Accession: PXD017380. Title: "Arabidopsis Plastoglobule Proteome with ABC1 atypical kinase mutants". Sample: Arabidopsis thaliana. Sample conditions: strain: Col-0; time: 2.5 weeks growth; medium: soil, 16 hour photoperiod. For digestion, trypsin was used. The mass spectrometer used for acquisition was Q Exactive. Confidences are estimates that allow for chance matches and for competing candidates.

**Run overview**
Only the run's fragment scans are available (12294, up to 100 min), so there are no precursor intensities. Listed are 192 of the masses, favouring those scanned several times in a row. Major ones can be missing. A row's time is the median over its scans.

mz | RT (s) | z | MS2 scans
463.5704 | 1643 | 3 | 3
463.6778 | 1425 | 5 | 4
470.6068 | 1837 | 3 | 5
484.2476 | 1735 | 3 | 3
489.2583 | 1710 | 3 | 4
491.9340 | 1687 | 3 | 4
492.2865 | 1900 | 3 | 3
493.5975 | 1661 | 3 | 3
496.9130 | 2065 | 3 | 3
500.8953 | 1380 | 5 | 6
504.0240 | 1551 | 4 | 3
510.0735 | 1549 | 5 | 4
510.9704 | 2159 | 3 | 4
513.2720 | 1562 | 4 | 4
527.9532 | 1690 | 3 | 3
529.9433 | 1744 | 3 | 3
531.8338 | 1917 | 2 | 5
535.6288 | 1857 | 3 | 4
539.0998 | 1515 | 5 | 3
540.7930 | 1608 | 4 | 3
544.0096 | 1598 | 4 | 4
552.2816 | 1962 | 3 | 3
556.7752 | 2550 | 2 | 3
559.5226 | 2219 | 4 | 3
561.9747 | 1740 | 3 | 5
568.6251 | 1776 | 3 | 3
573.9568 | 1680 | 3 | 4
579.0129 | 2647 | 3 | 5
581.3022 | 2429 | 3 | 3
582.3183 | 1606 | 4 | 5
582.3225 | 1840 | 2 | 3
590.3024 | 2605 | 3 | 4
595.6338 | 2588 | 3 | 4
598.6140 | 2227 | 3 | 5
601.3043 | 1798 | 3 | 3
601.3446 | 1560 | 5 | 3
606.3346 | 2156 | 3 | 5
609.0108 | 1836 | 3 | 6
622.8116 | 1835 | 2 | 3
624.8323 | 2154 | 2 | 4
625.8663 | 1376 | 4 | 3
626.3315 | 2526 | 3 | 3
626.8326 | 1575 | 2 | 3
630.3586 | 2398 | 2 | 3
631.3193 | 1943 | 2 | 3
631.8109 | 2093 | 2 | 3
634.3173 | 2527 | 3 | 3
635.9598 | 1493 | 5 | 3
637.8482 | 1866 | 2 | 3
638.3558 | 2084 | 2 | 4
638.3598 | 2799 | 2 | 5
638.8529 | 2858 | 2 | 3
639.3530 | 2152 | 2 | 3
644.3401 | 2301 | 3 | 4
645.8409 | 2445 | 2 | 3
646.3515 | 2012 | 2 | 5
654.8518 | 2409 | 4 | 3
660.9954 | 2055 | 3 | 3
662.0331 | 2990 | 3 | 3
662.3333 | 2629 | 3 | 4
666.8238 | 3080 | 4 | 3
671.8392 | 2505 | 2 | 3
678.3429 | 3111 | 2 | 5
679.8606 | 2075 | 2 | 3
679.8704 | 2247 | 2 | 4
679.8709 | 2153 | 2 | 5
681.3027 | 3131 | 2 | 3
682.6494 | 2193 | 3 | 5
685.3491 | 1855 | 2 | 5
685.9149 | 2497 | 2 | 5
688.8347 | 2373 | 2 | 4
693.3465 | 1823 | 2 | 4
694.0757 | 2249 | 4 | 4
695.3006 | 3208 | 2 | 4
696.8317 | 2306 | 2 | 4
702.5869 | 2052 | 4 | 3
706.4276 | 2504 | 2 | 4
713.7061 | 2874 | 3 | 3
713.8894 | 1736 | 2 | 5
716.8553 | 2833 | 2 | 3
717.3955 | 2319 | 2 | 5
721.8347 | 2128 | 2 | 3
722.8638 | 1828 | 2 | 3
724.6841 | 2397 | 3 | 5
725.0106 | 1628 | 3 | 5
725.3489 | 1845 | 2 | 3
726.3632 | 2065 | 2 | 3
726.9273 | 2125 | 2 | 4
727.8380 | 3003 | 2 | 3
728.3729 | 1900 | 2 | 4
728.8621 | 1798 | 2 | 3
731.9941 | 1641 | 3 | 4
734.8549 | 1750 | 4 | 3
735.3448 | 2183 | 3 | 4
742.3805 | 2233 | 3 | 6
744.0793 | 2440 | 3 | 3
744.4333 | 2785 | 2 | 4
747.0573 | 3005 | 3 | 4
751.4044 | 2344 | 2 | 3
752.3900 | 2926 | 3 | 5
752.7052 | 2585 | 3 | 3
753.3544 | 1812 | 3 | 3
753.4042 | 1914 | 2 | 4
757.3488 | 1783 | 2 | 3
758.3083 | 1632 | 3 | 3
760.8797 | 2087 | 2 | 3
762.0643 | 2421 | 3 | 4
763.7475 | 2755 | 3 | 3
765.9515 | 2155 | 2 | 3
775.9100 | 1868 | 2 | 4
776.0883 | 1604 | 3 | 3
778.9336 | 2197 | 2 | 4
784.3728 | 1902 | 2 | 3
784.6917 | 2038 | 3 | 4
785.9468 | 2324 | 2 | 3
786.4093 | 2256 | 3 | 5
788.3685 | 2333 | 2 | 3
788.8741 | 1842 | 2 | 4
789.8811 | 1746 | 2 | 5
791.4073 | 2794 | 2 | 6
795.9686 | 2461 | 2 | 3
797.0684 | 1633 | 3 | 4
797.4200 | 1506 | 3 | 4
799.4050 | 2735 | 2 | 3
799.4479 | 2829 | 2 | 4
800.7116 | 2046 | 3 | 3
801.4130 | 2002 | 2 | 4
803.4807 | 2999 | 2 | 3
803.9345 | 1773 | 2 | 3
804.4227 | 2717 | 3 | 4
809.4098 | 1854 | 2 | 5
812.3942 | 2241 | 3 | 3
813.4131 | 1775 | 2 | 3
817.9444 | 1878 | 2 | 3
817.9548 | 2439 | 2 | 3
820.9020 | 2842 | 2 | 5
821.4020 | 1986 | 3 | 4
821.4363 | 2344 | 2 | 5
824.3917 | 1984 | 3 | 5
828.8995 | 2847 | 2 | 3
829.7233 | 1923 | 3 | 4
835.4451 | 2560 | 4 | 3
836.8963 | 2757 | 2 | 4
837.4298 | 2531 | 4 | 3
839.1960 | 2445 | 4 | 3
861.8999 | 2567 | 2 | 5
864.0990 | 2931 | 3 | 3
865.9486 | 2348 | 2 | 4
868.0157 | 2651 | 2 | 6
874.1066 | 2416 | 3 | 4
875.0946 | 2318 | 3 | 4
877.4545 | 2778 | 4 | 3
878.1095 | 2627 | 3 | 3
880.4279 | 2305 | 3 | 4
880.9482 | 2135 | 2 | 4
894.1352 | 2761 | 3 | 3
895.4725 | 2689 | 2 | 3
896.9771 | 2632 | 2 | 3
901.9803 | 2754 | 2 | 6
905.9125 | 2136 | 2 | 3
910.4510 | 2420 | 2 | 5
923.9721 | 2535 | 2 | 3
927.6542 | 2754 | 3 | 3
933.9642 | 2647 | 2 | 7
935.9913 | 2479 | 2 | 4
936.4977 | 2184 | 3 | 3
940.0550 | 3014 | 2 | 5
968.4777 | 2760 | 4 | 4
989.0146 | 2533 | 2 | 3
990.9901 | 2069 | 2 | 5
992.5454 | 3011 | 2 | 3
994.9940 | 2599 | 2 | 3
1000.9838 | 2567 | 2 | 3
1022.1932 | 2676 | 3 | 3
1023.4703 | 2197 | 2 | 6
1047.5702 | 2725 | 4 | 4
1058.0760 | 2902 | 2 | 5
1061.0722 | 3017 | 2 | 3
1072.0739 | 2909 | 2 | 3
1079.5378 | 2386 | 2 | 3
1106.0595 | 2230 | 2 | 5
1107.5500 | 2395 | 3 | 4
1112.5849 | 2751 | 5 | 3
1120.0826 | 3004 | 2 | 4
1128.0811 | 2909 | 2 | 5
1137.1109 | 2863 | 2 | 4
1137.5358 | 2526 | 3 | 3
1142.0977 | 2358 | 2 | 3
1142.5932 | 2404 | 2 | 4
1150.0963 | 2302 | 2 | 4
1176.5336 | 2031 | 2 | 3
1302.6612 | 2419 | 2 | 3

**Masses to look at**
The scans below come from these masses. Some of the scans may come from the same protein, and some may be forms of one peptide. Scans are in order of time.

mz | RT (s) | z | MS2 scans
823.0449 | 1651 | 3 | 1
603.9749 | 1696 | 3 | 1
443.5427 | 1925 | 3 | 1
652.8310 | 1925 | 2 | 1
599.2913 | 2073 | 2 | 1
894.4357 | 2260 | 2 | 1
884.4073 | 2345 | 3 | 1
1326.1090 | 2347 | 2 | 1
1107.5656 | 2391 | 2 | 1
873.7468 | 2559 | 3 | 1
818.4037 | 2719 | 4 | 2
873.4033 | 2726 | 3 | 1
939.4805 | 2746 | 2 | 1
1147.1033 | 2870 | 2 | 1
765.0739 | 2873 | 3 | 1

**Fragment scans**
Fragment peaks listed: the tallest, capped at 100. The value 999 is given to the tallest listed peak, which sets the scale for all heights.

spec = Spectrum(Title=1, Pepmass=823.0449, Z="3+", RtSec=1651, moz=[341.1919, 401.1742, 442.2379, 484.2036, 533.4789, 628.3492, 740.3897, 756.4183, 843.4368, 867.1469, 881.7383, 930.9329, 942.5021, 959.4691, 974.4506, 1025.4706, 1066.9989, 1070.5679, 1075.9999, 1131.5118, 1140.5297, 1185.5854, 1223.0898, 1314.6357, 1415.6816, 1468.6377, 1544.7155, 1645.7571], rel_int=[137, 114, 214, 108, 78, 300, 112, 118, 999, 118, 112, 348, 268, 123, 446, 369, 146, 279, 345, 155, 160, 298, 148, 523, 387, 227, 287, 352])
Leading candidate: TSETTSSQTETEDQVSQSVTGHK
P(correct): 99%
Runners-up: none
Fragment assignments: y3 = 341.1919 | b4-18 = 401.1742 | y4 = 442.2379 | y6 = 628.3492 | y8 = 843.4368 | y17^2 = 930.9329 | y9 = 942.5021 | y18^2 = 974.4506 | y20-17^2 = 1066.9989 | y10 = 1070.5679 | y21-17^2 = 1131.5118 | y11 = 1185.5854 | y12 = 1314.6357 | y13 = 1415.6816 | y14 = 1544.7155 | y15 = 1645.7571

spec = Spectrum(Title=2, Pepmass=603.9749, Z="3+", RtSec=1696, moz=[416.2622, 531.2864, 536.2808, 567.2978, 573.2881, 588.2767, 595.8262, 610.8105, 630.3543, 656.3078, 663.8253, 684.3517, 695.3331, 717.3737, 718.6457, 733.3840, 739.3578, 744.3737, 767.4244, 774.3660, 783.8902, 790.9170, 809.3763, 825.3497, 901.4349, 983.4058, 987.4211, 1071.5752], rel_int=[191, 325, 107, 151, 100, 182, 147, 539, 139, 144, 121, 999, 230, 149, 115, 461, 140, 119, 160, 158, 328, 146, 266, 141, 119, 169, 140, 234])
Leading candidate: GATNVFSGATHHVN(deam)GALR
P(correct): 90%
Runners-up: none
Fragment assignments: y4 = 416.2622 | y5 = 531.2864 | y11^2 = 567.2978 | y12^2 = 610.8105 | y6 = 630.3543 | y13^2 = 684.3517 | y7 = 767.4244 | b17-18^2 = 809.3763

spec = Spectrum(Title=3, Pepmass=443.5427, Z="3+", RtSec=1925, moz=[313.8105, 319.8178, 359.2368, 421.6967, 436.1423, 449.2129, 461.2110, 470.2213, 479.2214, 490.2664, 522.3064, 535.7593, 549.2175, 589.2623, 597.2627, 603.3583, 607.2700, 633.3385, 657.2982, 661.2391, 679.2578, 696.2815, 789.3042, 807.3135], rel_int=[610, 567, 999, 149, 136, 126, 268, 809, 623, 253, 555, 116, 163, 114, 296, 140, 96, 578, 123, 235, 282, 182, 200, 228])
Leading candidate: EEIPADQYALR + an aluminium ion in place of three protons (+23.958 Da) (site open)
P(correct): 90%
Runners-up: none
Fragment assignments: y8^3 = 319.8178 | y3 = 359.2368 | y7-18^2 = 421.6967 | internal-PAD(al)Q = 436.1423 | y8-18^2 = 470.2213 | y8^2 = 479.2214 | y4 = 522.3064 | y9^2 = 535.7593 | y5-17 = 633.3385 | b6-18 = 661.2391 | b6 = 679.2578 | b7-18 = 789.3042 | b7 = 807.3135

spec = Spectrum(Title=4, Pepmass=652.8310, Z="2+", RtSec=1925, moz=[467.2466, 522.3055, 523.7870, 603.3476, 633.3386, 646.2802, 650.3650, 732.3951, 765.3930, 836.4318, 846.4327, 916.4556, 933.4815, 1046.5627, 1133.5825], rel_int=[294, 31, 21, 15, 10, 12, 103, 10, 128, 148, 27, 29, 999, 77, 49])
Relative to scan 3, this peptide measures about 23.96 Da lighter. Recurring here: that scan's y4. Shifted by that mass, divided by the ion's charge: that scan's y8^2 to 467.2466, y9^2 to 523.7870.
Leading candidate: EEIPADQYALR
P(correct): 99%
Runners-up: none
Fragment assignments: y8^2 = 467.2466 | y4 = 522.3055 | y9^2 = 523.7870 | y5-17 = 633.3386 | y5 = 650.3650 | y6 = 765.3930 | y7 = 836.4318 | y8-17 = 916.4556 | y8 = 933.4815 | y9 = 1046.5627
Likely co-fragmented peptide: VASLSNELSVER (2+), giving y5 = 603.3476 | y6 = 732.3951 | y7 = 846.4327 | y10 = 1133.5825

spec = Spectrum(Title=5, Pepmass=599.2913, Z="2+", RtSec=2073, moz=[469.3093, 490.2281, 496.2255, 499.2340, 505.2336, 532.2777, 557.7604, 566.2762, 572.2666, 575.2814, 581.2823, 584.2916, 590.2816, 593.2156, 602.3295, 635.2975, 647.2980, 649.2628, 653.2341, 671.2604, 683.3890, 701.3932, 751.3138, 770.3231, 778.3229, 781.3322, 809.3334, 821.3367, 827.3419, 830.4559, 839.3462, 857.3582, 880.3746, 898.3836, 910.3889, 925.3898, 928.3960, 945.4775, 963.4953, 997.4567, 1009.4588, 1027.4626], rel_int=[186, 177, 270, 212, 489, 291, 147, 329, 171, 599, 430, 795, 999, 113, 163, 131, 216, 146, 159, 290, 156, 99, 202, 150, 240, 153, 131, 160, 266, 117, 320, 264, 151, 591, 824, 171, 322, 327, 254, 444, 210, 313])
Leading candidate: GLVASVDDLER and an aluminium ion in place of three protons (+23.958 Da), position not fixed by the fragments
P(correct): 90%
Runners-up: none
Fragment assignments: y9-18^2 = 505.2336 | y4 = 532.2777 | precursor-18^2 = 590.2816 | y5 = 671.2604 | y6 = 770.3231 | b8 = 781.3322 | y7-18 = 839.3462 | y7 = 857.3582 | y8-18 = 910.3889 | y8 = 928.3960 | y9-18 = 1009.4588 | y9 = 1027.4626

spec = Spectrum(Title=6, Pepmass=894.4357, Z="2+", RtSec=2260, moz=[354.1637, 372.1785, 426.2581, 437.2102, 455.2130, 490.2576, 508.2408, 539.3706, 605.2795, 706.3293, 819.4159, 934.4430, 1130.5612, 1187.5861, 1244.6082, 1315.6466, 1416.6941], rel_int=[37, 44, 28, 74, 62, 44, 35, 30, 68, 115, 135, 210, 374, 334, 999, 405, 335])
Leading candidate: ELETAGGPVDLTDDLDK
P(correct): 99%
Runners-up: none
Fragment assignments: b3 = 372.1785 | b4-18 = 455.2130 | y4 = 490.2576 | y5 = 605.2795 | y6 = 706.3293 | y7 = 819.4159 | y8 = 934.4430 | y10 = 1130.5612 | y11 = 1187.5861 | y12 = 1244.6082 | y13 = 1315.6466 | y14 = 1416.6941

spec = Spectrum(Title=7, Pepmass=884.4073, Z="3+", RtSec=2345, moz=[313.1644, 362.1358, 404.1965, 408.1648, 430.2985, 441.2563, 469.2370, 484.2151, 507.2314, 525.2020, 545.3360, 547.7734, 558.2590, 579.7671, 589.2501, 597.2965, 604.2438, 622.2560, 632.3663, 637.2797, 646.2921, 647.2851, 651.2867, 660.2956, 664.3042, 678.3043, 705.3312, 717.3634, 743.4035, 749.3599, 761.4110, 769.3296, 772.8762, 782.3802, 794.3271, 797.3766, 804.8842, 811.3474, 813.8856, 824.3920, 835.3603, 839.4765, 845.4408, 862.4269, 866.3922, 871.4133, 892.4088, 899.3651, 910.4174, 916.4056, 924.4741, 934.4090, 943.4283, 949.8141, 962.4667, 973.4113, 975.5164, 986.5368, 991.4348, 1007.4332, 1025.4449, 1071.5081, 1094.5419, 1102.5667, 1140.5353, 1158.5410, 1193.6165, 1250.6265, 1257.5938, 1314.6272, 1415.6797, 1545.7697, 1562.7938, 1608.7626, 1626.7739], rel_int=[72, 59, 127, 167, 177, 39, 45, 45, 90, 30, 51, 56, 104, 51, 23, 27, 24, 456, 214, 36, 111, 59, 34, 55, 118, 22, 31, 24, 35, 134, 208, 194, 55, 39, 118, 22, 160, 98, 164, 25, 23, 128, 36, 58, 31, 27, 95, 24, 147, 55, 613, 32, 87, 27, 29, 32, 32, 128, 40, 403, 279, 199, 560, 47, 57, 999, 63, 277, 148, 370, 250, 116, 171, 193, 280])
Leading candidate: QQFPYM(ox)VDPNTGVSM(ox)YESDGIIK
P(correct): 99%
Runners-up: none
Fragment assignments: b3 = 404.1965 | y4 = 430.2985 | b4-17 = 484.2151 | internal-PYM(ox)V = 507.2314 | internal-YM(ox)VD = 525.2020 | y5 = 545.3360 | y10-64^2 = 547.7734 | y10^2 = 579.7671 | internal-PYM(ox)VD = 622.2560 | y6 = 632.3663 | b5-18 = 646.2921 | b5-17 = 647.2851 | b5 = 664.3042 | y7-18 = 743.4035 | y7 = 761.4110 | b6-17 = 794.3271 | y15-18^2 = 804.8842 | b6 = 811.3474 | y15^2 = 813.8856 | y16^2 = 871.4133 | b7-18 = 892.4088 | b7 = 910.4174 | y8 = 924.4741 | b8-18 = 1007.4332 | b8 = 1025.4449 | y9 = 1071.5081 | y10-64 = 1094.5419 | y10-18 = 1140.5353 | y10 = 1158.5410 | y11-64 = 1193.6165 | y12-64 = 1250.6265 | y11 = 1257.5938 | y12 = 1314.6272 | y13 = 1415.6797 | y15-18 = 1608.7626 | y15 = 1626.7739

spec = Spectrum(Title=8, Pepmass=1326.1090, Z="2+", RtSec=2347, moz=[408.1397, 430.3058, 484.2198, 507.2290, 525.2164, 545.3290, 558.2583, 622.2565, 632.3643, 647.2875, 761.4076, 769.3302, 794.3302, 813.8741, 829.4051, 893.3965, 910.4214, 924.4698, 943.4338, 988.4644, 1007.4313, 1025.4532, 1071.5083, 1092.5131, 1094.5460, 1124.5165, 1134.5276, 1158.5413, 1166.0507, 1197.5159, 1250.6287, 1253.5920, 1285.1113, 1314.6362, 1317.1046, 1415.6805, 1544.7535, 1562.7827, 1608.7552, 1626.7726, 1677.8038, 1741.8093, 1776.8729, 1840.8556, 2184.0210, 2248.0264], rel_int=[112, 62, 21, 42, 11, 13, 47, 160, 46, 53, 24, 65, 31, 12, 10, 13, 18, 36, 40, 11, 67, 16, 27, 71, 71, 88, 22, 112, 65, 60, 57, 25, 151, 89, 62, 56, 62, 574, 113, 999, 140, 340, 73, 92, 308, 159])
Same neutral mass as scan 7, at another charge and at about the same time. The peaks in common include scan 7's y6, y7, y8, y9, y10, y12, y13 and y15.
Leading candidate: QQFPYM(ox)VDPNTGVSM(ox)YESDGIIK
P(correct): 99%
Runners-up: none
Fragment assignments: y4 = 430.3058 | b4-17 = 484.2198 | internal-PYM(ox)V = 507.2290 | y5 = 545.3290 | internal-PYM(ox)VD = 622.2565 | y6 = 632.3643 | b5-17 = 647.2875 | y7 = 761.4076 | b6-17 = 794.3302 | b7-17 = 893.3965 | b7 = 910.4214 | y8 = 924.4698 | b8-18 = 1007.4313 | b8 = 1025.4532 | y9 = 1071.5083 | y20-64^2 = 1092.5131 | y10-64 = 1094.5460 | y20^2 = 1124.5165 | y10 = 1158.5413 | y12-64 = 1250.6287 | y12 = 1314.6362 | precursor-18^2 = 1317.1046 | y13 = 1415.6805 | y15-64 = 1562.7827 | y15-18 = 1608.7552 | y15 = 1626.7726 | y16-64 = 1677.8038 | y16 = 1741.8093 | y17-64 = 1776.8729 | y17 = 1840.8556 | y20-64 = 2184.0210 | y20 = 2248.0264

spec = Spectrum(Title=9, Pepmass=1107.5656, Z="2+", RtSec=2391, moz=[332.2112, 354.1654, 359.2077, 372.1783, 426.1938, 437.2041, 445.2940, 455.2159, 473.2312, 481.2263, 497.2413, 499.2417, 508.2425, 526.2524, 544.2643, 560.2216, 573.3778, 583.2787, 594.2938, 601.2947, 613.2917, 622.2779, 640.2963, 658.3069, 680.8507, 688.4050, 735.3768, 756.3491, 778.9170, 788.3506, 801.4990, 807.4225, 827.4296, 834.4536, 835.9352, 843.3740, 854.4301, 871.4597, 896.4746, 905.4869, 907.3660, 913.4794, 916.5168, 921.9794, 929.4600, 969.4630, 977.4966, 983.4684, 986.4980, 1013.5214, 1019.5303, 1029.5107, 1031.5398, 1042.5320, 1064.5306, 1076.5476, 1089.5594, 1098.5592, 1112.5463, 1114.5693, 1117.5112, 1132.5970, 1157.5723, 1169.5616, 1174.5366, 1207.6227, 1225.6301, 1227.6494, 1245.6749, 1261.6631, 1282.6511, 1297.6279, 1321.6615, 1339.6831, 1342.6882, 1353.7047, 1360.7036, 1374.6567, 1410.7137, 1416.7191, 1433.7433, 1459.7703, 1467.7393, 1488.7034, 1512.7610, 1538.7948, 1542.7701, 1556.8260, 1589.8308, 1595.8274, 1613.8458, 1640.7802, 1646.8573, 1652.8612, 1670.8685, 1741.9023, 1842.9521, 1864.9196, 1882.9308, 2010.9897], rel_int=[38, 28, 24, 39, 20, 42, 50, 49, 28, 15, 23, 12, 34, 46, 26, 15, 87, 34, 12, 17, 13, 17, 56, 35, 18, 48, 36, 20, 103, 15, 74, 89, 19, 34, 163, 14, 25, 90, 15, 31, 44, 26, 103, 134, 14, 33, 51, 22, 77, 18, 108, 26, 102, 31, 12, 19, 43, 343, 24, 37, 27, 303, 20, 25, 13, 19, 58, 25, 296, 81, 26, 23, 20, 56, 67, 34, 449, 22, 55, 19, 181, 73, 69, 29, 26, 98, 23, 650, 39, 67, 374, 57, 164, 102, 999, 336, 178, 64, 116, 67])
Compared with scan 6, the neutral mass is about 426.26 Da heavier. The peaks in common include that scan's b3. Moved by the same mass: that scan's y4 to 916.5168 (y8 here), y5 to 1031.5398 (y9 here), y6 to 1132.5970 (y10 here), y7 to 1245.6749 (y11 here), y8 to 1360.7036 (y12 here).
Leading candidate: ELETAGGPVDLTDDLDKLQGK
P(correct): 99%
Runners-up: none
Fragment assignments: b3-18 = 354.1654 | b3 = 372.1783 | b4-18 = 455.2159 | b4 = 473.2312 | b5-18 = 526.2524 | b5 = 544.2643 | y5 = 573.3778 | b6-18 = 583.2787 | b6 = 601.2947 | b7-18 = 640.2963 | b7 = 658.3069 | y12^2 = 680.8507 | y6 = 688.4050 | y14^2 = 778.9170 | y7 = 801.4990 | y15^2 = 807.4225 | y16-17^2 = 827.4296 | y16^2 = 835.9352 | b9 = 854.4301 | y17^2 = 871.4597 | y18-17^2 = 913.4794 | y8 = 916.5168 | y18^2 = 921.9794 | b10 = 969.4630 | y19-18^2 = 977.4966 | y19^2 = 986.4980 | y9-18 = 1013.5214 | y9 = 1031.5398 | b11-18 = 1064.5306 | precursor-18^2 = 1098.5592 | y10-18 = 1114.5693 | y10 = 1132.5970 | y11-18 = 1227.6494 | y11 = 1245.6749 | y12-18 = 1342.6882 | y12 = 1360.7036 | y13 = 1459.7703 | y14-18 = 1538.7948 | y14 = 1556.8260 | y15-18 = 1595.8274 | y15 = 1613.8458 | y16-18 = 1652.8612 | y16 = 1670.8685 | y17 = 1741.9023 | y18 = 1842.9521 | b18-18 = 1864.9196 | b18 = 1882.9308 | b19 = 2010.9897
Likely co-fragmented peptide: SAEYM(ox)THAPLGSLNSVGGVATEINAVNYVSPR (3+), giving y3 = 359.2077 | y7 = 834.4536 | y8 = 905.4869 | b8 = 907.3660 | y9 = 1019.5303 | b10 = 1117.5112 | y11 = 1261.6631 | y13 = 1433.7433 | y15 = 1589.8308 | y16 = 1646.8573

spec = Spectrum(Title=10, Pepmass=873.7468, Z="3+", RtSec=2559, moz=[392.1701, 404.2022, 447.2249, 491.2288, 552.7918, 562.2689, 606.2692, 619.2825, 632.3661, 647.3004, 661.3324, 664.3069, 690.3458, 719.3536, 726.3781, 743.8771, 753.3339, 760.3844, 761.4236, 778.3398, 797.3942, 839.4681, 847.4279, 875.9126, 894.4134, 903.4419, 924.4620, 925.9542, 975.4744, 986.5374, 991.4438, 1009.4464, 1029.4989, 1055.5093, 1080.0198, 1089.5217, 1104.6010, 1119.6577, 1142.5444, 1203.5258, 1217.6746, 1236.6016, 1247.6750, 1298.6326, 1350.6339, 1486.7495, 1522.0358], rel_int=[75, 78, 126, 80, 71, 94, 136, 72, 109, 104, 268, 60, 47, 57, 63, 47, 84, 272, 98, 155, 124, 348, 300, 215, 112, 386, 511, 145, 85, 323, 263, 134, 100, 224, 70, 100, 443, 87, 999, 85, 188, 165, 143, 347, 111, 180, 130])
Against scan 7, the neutral mass is about 31.98 Da lighter. Shared peaks include that scan's b5, y6 and y8.
Leading candidate: QQFPYMVDPNTGVSMYESDGIIK
P(correct): 90%
Runners-up: none
Fragment assignments: y6 = 632.3661 | b5 = 664.3069 | b7 = 894.4134 | y8 = 924.4620 | b8-18 = 991.4438 | b8 = 1009.4464 | y9 = 1055.5093 | y10 = 1142.5444 | b10-17 = 1203.5258 | y12 = 1298.6326

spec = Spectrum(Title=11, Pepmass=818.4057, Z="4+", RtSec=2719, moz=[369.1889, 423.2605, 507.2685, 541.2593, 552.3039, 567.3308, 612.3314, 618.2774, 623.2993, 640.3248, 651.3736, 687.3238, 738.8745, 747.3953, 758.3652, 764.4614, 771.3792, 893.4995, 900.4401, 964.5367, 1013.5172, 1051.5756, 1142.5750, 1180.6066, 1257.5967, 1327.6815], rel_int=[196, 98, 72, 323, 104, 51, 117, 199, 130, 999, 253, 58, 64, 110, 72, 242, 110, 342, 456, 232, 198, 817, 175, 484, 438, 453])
Leading candidate: AGHFQVPYLEDPNTGVAM(ox)FESAEIVEYLK
P(correct): 90%
Runners-up: none
Fragment assignments: b7^2 = 369.1889 | y3 = 423.2605 | b9^2 = 507.2685 | b5 = 541.2593 | y4 = 552.3039 | a6 = 612.3314 | internal-PYLED = 618.2774 | b6-17 = 623.2993 | b6 = 640.3248 | y5 = 651.3736 | y6 = 764.4614 | y7 = 893.4995 | b8 = 900.4401 | y8 = 964.5367 | b9 = 1013.5172 | y9 = 1051.5756 | b10 = 1142.5750 | y10 = 1180.6066 | b11 = 1257.5967 | y11 = 1327.6815

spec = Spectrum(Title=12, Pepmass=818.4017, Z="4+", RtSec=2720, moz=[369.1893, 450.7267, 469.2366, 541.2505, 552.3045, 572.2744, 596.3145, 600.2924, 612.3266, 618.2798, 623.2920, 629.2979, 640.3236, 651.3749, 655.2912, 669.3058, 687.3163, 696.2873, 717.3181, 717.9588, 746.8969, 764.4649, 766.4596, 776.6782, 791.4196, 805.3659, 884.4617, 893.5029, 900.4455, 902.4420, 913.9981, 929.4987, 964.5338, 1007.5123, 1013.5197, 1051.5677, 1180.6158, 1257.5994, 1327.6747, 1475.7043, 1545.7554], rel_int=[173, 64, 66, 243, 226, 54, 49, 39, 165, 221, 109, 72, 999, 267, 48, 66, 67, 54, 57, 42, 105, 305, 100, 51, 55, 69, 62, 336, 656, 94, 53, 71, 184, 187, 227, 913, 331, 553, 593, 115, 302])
The same precursor as scan 11 and at about the same time. Shared peaks include that scan's y4, y5, y6, y7, y8, y9, y10 and y11.
Leading candidate: AGHFQVPYLEDPNTGVAM(ox)FESAEIVEYLK
P(correct): 99%
Runners-up: none
Fragment assignments: b7^2 = 369.1893 | b8^2 = 450.7267 | b5 = 541.2505 | y4 = 552.3045 | a6 = 612.3266 | internal-PYLED = 618.2798 | b6-17 = 623.2920 | b11^2 = 629.2979 | b6 = 640.3236 | y5 = 651.3749 | b12-17^2 = 669.3058 | y6 = 764.4649 | b15-17^2 = 805.3659 | y7 = 893.5029 | b8 = 900.4455 | y8 = 964.5338 | y18^2 = 1007.5123 | b9 = 1013.5197 | y9 = 1051.5677 | y10 = 1180.6158 | b11 = 1257.5994 | y11 = 1327.6747 | y13 = 1545.7554

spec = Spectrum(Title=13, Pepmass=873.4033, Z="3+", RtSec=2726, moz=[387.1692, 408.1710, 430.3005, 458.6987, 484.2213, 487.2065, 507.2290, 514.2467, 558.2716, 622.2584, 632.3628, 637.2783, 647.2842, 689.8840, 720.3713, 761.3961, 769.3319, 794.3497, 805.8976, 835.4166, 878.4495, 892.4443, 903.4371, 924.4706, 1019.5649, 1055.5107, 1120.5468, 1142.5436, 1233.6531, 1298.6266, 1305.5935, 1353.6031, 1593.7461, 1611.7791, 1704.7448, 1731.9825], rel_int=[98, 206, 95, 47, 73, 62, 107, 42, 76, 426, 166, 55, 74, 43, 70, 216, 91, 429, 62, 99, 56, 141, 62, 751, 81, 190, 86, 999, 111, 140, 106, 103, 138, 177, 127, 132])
Relative to scan 7, this peptide measures about 33.01 Da lighter. Recurring here: that scan's y4, y6 and y8.
Leading candidate: (pyro)-QQFPYM(ox)VDPNTGVSMYESDGIIK
P(correct): 99%
Runners-up: none
Fragment assignments: b3 = 387.1692 | y4 = 430.3005 | b4 = 484.2213 | internal-PYM(ox)V = 507.2290 | internal-PYM(ox)VD = 622.2584 | y6 = 632.3628 | b5 = 647.2842 | y15^2 = 805.8976 | y8 = 924.4706 | y9 = 1055.5107 | y10 = 1142.5436 | y12 = 1298.6266 | y15-17 = 1593.7461

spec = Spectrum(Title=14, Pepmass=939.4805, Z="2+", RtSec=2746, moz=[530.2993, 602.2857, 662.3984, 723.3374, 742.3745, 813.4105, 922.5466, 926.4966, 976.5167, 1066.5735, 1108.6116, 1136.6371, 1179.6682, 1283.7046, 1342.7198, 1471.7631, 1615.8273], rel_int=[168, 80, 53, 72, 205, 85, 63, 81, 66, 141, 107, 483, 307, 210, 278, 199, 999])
Leading candidate: LPPKPLEFWAYEGSPF
P(correct): 90%
Runners-up: none
Fragment assignments: b8 = 922.5466 | b9 = 1108.6116 | b10 = 1179.6682 | b11 = 1342.7198 | b12 = 1471.7631 | b14 = 1615.8273

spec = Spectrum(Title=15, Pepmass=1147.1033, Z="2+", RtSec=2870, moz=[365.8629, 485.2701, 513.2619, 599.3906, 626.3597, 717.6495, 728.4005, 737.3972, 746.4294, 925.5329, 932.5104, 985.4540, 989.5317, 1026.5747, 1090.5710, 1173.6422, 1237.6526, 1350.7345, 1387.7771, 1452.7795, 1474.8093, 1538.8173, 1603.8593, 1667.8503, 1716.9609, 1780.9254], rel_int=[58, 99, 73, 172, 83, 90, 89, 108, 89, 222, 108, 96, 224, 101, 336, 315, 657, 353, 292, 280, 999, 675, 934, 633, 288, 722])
Leading candidate: GPSTGLLESTLFTGWM(ox)PTLLR
P(correct): 99%
Runners-up: none
Fragment assignments: b6 = 513.2619 | y5 = 599.3906 | b7 = 626.3597 | b8-18 = 737.3972 | y6 = 746.4294 | y8-64 = 925.5329 | y7 = 932.5104 | y8 = 989.5317 | y9-64 = 1026.5747 | y9 = 1090.5710 | y10 = 1237.6526 | y11 = 1350.7345 | y12-64 = 1387.7771 | y13-64 = 1474.8093 | y13 = 1538.8173 | y14-64 = 1603.8593 | y14 = 1667.8503 | y15 = 1780.9254

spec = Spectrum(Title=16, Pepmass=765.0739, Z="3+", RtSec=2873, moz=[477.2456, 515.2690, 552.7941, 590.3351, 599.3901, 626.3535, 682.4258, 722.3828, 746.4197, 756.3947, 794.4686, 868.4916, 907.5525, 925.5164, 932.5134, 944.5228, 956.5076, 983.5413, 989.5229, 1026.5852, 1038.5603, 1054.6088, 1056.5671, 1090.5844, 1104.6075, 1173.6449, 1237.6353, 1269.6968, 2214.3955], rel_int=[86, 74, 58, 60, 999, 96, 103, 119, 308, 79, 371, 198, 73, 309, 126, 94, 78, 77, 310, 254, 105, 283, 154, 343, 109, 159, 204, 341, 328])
Same neutral mass as scan 15, at another charge and at about the same time. Shared peaks include that scan's b7, y5, y6, y7, y8, y9 and y10.
Leading candidate: GPSTGLLESTLFTGWM(ox)PTLLR
P(correct): 90%
Runners-up: none
Fragment assignments: y5 = 599.3901 | b7 = 626.3535 | y6-64 = 682.4258 | y6 = 746.4197 | y7 = 932.5134 | y8 = 989.5229 | b11-18 = 1038.5603 | b11 = 1056.5671 | y9 = 1090.5844 | y10-64 = 1173.6449 | y10 = 1237.6353

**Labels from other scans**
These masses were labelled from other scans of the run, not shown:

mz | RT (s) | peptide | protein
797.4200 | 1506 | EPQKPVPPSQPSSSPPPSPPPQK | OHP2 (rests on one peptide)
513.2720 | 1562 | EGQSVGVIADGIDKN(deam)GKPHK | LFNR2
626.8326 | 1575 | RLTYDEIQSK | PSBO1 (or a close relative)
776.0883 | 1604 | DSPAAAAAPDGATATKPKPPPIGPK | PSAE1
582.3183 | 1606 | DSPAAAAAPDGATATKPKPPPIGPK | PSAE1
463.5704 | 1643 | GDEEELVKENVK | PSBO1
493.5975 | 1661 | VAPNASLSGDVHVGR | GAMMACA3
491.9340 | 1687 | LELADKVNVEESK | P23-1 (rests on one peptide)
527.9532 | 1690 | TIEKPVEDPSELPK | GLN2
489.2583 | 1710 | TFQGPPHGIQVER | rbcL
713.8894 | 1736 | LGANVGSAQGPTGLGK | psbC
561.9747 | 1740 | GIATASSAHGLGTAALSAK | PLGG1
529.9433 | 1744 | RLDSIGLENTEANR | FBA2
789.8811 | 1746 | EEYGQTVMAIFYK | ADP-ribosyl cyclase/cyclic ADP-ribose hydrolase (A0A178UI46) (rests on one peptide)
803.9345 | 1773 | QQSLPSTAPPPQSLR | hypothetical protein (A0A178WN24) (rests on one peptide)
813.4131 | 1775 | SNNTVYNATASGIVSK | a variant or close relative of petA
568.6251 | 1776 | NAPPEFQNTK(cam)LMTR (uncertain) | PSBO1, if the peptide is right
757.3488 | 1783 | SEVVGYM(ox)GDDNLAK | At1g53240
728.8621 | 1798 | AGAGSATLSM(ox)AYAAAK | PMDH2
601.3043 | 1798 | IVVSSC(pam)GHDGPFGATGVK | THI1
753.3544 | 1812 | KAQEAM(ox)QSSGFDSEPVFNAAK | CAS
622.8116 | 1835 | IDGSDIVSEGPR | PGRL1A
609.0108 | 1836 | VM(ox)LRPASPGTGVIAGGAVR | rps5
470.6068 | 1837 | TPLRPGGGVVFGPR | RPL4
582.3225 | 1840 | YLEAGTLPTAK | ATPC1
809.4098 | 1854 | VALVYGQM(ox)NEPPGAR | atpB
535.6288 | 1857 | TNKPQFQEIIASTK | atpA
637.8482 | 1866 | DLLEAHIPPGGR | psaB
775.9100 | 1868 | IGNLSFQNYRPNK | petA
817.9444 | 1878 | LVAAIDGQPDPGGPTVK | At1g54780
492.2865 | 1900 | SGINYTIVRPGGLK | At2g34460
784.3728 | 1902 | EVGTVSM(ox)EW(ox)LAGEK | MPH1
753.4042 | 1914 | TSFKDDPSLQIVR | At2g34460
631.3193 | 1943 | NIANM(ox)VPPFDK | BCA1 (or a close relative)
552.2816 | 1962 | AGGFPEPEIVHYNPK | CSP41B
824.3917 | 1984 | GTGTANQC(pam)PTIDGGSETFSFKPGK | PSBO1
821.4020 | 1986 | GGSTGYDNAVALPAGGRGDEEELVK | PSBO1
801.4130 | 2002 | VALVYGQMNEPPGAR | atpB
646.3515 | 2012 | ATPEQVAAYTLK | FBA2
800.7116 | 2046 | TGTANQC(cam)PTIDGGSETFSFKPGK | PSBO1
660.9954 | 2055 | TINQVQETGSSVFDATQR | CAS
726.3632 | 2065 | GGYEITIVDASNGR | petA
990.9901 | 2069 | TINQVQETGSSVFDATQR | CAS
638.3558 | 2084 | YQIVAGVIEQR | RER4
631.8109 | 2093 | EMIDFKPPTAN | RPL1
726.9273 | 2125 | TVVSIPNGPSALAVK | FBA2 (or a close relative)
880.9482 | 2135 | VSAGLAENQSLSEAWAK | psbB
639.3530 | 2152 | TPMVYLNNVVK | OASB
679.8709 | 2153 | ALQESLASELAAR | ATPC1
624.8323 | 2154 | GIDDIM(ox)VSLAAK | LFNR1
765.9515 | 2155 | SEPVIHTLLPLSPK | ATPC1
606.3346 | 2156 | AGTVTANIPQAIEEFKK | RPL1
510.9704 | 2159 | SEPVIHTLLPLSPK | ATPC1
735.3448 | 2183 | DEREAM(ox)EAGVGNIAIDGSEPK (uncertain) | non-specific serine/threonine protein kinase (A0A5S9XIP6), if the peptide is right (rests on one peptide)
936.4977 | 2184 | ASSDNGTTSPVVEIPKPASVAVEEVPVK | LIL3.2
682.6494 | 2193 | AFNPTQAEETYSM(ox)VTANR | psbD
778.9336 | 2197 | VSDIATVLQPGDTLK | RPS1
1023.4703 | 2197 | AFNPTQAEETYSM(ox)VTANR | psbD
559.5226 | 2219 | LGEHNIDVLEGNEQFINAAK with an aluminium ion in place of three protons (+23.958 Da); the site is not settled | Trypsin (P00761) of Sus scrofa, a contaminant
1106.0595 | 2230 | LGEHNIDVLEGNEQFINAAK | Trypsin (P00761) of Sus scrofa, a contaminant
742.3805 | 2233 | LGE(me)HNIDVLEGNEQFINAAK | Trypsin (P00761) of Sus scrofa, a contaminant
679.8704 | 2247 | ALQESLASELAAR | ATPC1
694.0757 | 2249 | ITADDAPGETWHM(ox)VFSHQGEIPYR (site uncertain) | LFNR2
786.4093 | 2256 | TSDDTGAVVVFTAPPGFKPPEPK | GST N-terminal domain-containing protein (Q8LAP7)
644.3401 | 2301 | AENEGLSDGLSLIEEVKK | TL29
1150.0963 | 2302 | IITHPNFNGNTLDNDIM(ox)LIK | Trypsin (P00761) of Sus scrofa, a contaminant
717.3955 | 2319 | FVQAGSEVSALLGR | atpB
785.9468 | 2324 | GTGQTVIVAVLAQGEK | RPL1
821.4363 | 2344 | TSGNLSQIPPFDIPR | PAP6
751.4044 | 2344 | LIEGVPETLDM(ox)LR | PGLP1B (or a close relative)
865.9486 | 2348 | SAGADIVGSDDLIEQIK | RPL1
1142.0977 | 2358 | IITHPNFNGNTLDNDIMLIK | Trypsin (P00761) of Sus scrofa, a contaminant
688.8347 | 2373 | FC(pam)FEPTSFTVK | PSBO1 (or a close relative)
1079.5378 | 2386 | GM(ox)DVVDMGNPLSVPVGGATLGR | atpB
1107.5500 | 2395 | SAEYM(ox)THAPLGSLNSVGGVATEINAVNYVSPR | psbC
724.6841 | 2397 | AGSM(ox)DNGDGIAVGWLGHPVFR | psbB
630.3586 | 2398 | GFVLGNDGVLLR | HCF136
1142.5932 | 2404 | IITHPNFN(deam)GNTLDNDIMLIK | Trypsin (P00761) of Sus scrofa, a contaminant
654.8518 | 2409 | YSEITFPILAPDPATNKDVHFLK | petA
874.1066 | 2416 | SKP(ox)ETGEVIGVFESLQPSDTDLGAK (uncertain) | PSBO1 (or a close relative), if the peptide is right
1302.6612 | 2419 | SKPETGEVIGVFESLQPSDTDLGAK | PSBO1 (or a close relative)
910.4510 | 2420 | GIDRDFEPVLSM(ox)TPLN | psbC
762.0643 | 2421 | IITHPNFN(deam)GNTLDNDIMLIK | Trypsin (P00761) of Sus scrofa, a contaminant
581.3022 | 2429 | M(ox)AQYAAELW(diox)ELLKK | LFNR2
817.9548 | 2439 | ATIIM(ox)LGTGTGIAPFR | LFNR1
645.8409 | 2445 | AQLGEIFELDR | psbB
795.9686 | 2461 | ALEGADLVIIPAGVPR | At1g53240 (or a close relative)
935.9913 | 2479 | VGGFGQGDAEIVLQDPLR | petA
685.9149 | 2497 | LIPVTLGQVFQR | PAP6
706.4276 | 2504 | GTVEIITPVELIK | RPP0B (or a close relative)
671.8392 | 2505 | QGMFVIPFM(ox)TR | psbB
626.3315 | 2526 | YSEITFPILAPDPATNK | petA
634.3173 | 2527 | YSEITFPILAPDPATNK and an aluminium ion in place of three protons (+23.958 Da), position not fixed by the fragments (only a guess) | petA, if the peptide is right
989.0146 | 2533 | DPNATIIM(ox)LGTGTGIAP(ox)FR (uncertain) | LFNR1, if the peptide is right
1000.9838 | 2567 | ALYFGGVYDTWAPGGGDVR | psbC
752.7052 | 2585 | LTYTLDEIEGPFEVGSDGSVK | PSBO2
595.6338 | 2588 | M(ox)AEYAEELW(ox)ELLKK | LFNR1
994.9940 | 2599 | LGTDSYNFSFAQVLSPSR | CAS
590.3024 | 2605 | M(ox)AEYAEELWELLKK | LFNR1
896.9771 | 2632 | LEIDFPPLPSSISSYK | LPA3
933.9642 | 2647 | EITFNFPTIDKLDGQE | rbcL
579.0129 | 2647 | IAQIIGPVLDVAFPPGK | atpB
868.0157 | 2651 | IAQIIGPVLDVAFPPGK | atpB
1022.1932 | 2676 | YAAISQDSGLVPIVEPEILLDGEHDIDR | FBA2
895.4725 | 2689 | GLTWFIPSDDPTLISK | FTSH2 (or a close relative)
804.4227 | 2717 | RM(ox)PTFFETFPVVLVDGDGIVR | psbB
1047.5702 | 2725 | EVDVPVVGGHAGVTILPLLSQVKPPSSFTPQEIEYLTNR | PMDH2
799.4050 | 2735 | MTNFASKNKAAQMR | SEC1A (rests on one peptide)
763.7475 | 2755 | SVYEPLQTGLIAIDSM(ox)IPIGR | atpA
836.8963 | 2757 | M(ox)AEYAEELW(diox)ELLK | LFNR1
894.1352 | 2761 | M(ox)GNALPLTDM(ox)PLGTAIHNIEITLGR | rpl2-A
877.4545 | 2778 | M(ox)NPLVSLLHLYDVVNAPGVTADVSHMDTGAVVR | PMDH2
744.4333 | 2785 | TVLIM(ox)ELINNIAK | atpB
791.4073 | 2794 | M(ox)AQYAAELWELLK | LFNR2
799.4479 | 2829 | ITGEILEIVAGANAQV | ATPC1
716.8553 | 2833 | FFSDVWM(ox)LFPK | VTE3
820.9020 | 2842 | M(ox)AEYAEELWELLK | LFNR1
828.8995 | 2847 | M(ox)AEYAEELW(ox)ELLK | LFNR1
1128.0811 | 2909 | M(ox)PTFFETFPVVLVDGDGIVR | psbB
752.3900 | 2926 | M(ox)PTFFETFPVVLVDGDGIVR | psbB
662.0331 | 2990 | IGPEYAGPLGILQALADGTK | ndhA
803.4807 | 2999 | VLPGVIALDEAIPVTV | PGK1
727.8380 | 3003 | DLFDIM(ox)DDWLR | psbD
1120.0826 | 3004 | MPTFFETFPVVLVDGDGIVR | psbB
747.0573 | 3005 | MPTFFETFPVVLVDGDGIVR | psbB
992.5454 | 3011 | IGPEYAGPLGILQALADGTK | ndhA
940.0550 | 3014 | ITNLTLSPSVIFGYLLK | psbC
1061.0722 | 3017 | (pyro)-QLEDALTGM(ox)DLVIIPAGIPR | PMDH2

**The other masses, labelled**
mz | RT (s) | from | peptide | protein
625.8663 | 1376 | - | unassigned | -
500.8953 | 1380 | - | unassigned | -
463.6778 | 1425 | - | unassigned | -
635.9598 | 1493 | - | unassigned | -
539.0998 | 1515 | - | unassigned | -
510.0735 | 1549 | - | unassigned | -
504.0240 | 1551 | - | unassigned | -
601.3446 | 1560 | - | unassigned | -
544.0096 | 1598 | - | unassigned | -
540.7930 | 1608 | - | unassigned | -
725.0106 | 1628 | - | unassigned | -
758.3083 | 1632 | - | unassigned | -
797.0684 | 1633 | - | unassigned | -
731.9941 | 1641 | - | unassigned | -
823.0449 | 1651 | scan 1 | TSETTSSQTETEDQVSQSVTGHK | Uncharacterized protein (A0A654FQ85)
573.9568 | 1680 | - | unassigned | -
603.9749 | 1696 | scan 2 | GATNVFSGATHHVN(deam)GALR | Uncharacterized protein (A0A654FQ85)
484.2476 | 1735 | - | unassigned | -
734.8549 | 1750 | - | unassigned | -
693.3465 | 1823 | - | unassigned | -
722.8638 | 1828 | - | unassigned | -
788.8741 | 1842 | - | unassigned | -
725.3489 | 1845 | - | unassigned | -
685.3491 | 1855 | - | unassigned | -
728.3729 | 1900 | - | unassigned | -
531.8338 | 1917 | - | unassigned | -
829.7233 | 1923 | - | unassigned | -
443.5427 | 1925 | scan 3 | EEIPADQYALR plus an aluminium ion in place of three protons (+23.958 Da), site not determined | GST N-terminal domain-containing protein (Q8LAP7)
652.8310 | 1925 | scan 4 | EEIPADQYALR | GST N-terminal domain-containing protein (Q8LAP7)
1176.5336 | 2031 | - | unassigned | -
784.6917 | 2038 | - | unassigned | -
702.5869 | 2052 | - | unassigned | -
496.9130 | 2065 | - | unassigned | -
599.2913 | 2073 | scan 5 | GLVASVDDLER with an aluminium ion in place of three protons (+23.958 Da) (unlocalised) | PAP6
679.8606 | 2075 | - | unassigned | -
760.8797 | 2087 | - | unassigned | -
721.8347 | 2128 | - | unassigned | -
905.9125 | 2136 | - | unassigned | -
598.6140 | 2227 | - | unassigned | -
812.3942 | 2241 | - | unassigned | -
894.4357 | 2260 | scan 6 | ELETAGGPVDLTDDLDK | PAP6
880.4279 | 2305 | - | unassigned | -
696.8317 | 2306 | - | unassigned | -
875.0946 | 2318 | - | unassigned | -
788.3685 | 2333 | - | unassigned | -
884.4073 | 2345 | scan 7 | QQFPYM(ox)VDPNTGVSM(ox)YESDGIIK | GST N-terminal domain-containing protein (Q8LAP7)
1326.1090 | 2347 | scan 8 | QQFPYM(ox)VDPNTGVSM(ox)YESDGIIK | GST N-terminal domain-containing protein (Q8LAP7)
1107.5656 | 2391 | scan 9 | ELETAGGPVDLTDDLDKLQGK | PAP6
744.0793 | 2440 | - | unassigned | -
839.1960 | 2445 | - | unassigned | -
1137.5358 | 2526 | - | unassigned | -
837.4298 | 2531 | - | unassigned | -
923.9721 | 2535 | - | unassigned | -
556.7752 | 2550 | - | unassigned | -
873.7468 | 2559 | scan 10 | QQFPYMVDPNTGVSMYESDGIIK | GST N-terminal domain-containing protein (Q8LAP7)
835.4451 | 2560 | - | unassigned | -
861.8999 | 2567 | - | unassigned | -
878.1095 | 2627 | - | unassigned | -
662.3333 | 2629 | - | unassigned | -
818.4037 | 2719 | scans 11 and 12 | AGHFQVPYLEDPNTGVAM(ox)FESAEIVEYLK | GST N-terminal domain-containing protein (Q8LAP7)
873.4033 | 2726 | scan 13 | (pyro)-QQFPYM(ox)VDPNTGVSMYESDGIIK | GST N-terminal domain-containing protein (Q8LAP7)
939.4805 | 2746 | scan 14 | LPPKPLEFWAYEGSPF | GST N-terminal domain-containing protein (Q8LAP7)
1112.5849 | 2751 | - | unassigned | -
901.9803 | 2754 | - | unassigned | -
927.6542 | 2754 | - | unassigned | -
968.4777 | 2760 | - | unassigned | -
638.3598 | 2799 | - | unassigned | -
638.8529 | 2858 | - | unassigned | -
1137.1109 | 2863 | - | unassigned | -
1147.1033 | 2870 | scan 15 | GPSTGLLESTLFTGWM(ox)PTLLR | hypothetical protein (A0A7G2EYL9)
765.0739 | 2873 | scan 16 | GPSTGLLESTLFTGWM(ox)PTLLR | hypothetical protein (A0A7G2EYL9)
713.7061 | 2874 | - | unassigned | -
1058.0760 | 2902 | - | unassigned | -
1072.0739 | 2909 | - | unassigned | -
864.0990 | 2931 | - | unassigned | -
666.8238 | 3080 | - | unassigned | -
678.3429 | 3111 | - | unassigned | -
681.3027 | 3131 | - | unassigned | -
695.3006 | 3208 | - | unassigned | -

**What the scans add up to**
- Scans 1 and 2: 2 peptides of Uncharacterized protein (At4g17540, A0A654FQ85). These scans cover residues 76-93 and 146-168 of its 294 residues.
- Scans 3, 4, 7, 8, 10, 11, 12, 13 and 14: 4 peptides of GST N-terminal domain-containing protein (Q8LAP7). These scans cover residues 113-123, 191-213, 257-272 and 306-334 of its 339 residues.
- Scans 5, 6 and 9: 3 peptides of Plastid-lipid-associated protein 6, chloroplastic (PAP6, Q9LW57). These scans cover residues 101-111 and 118-138 of its 284 residues.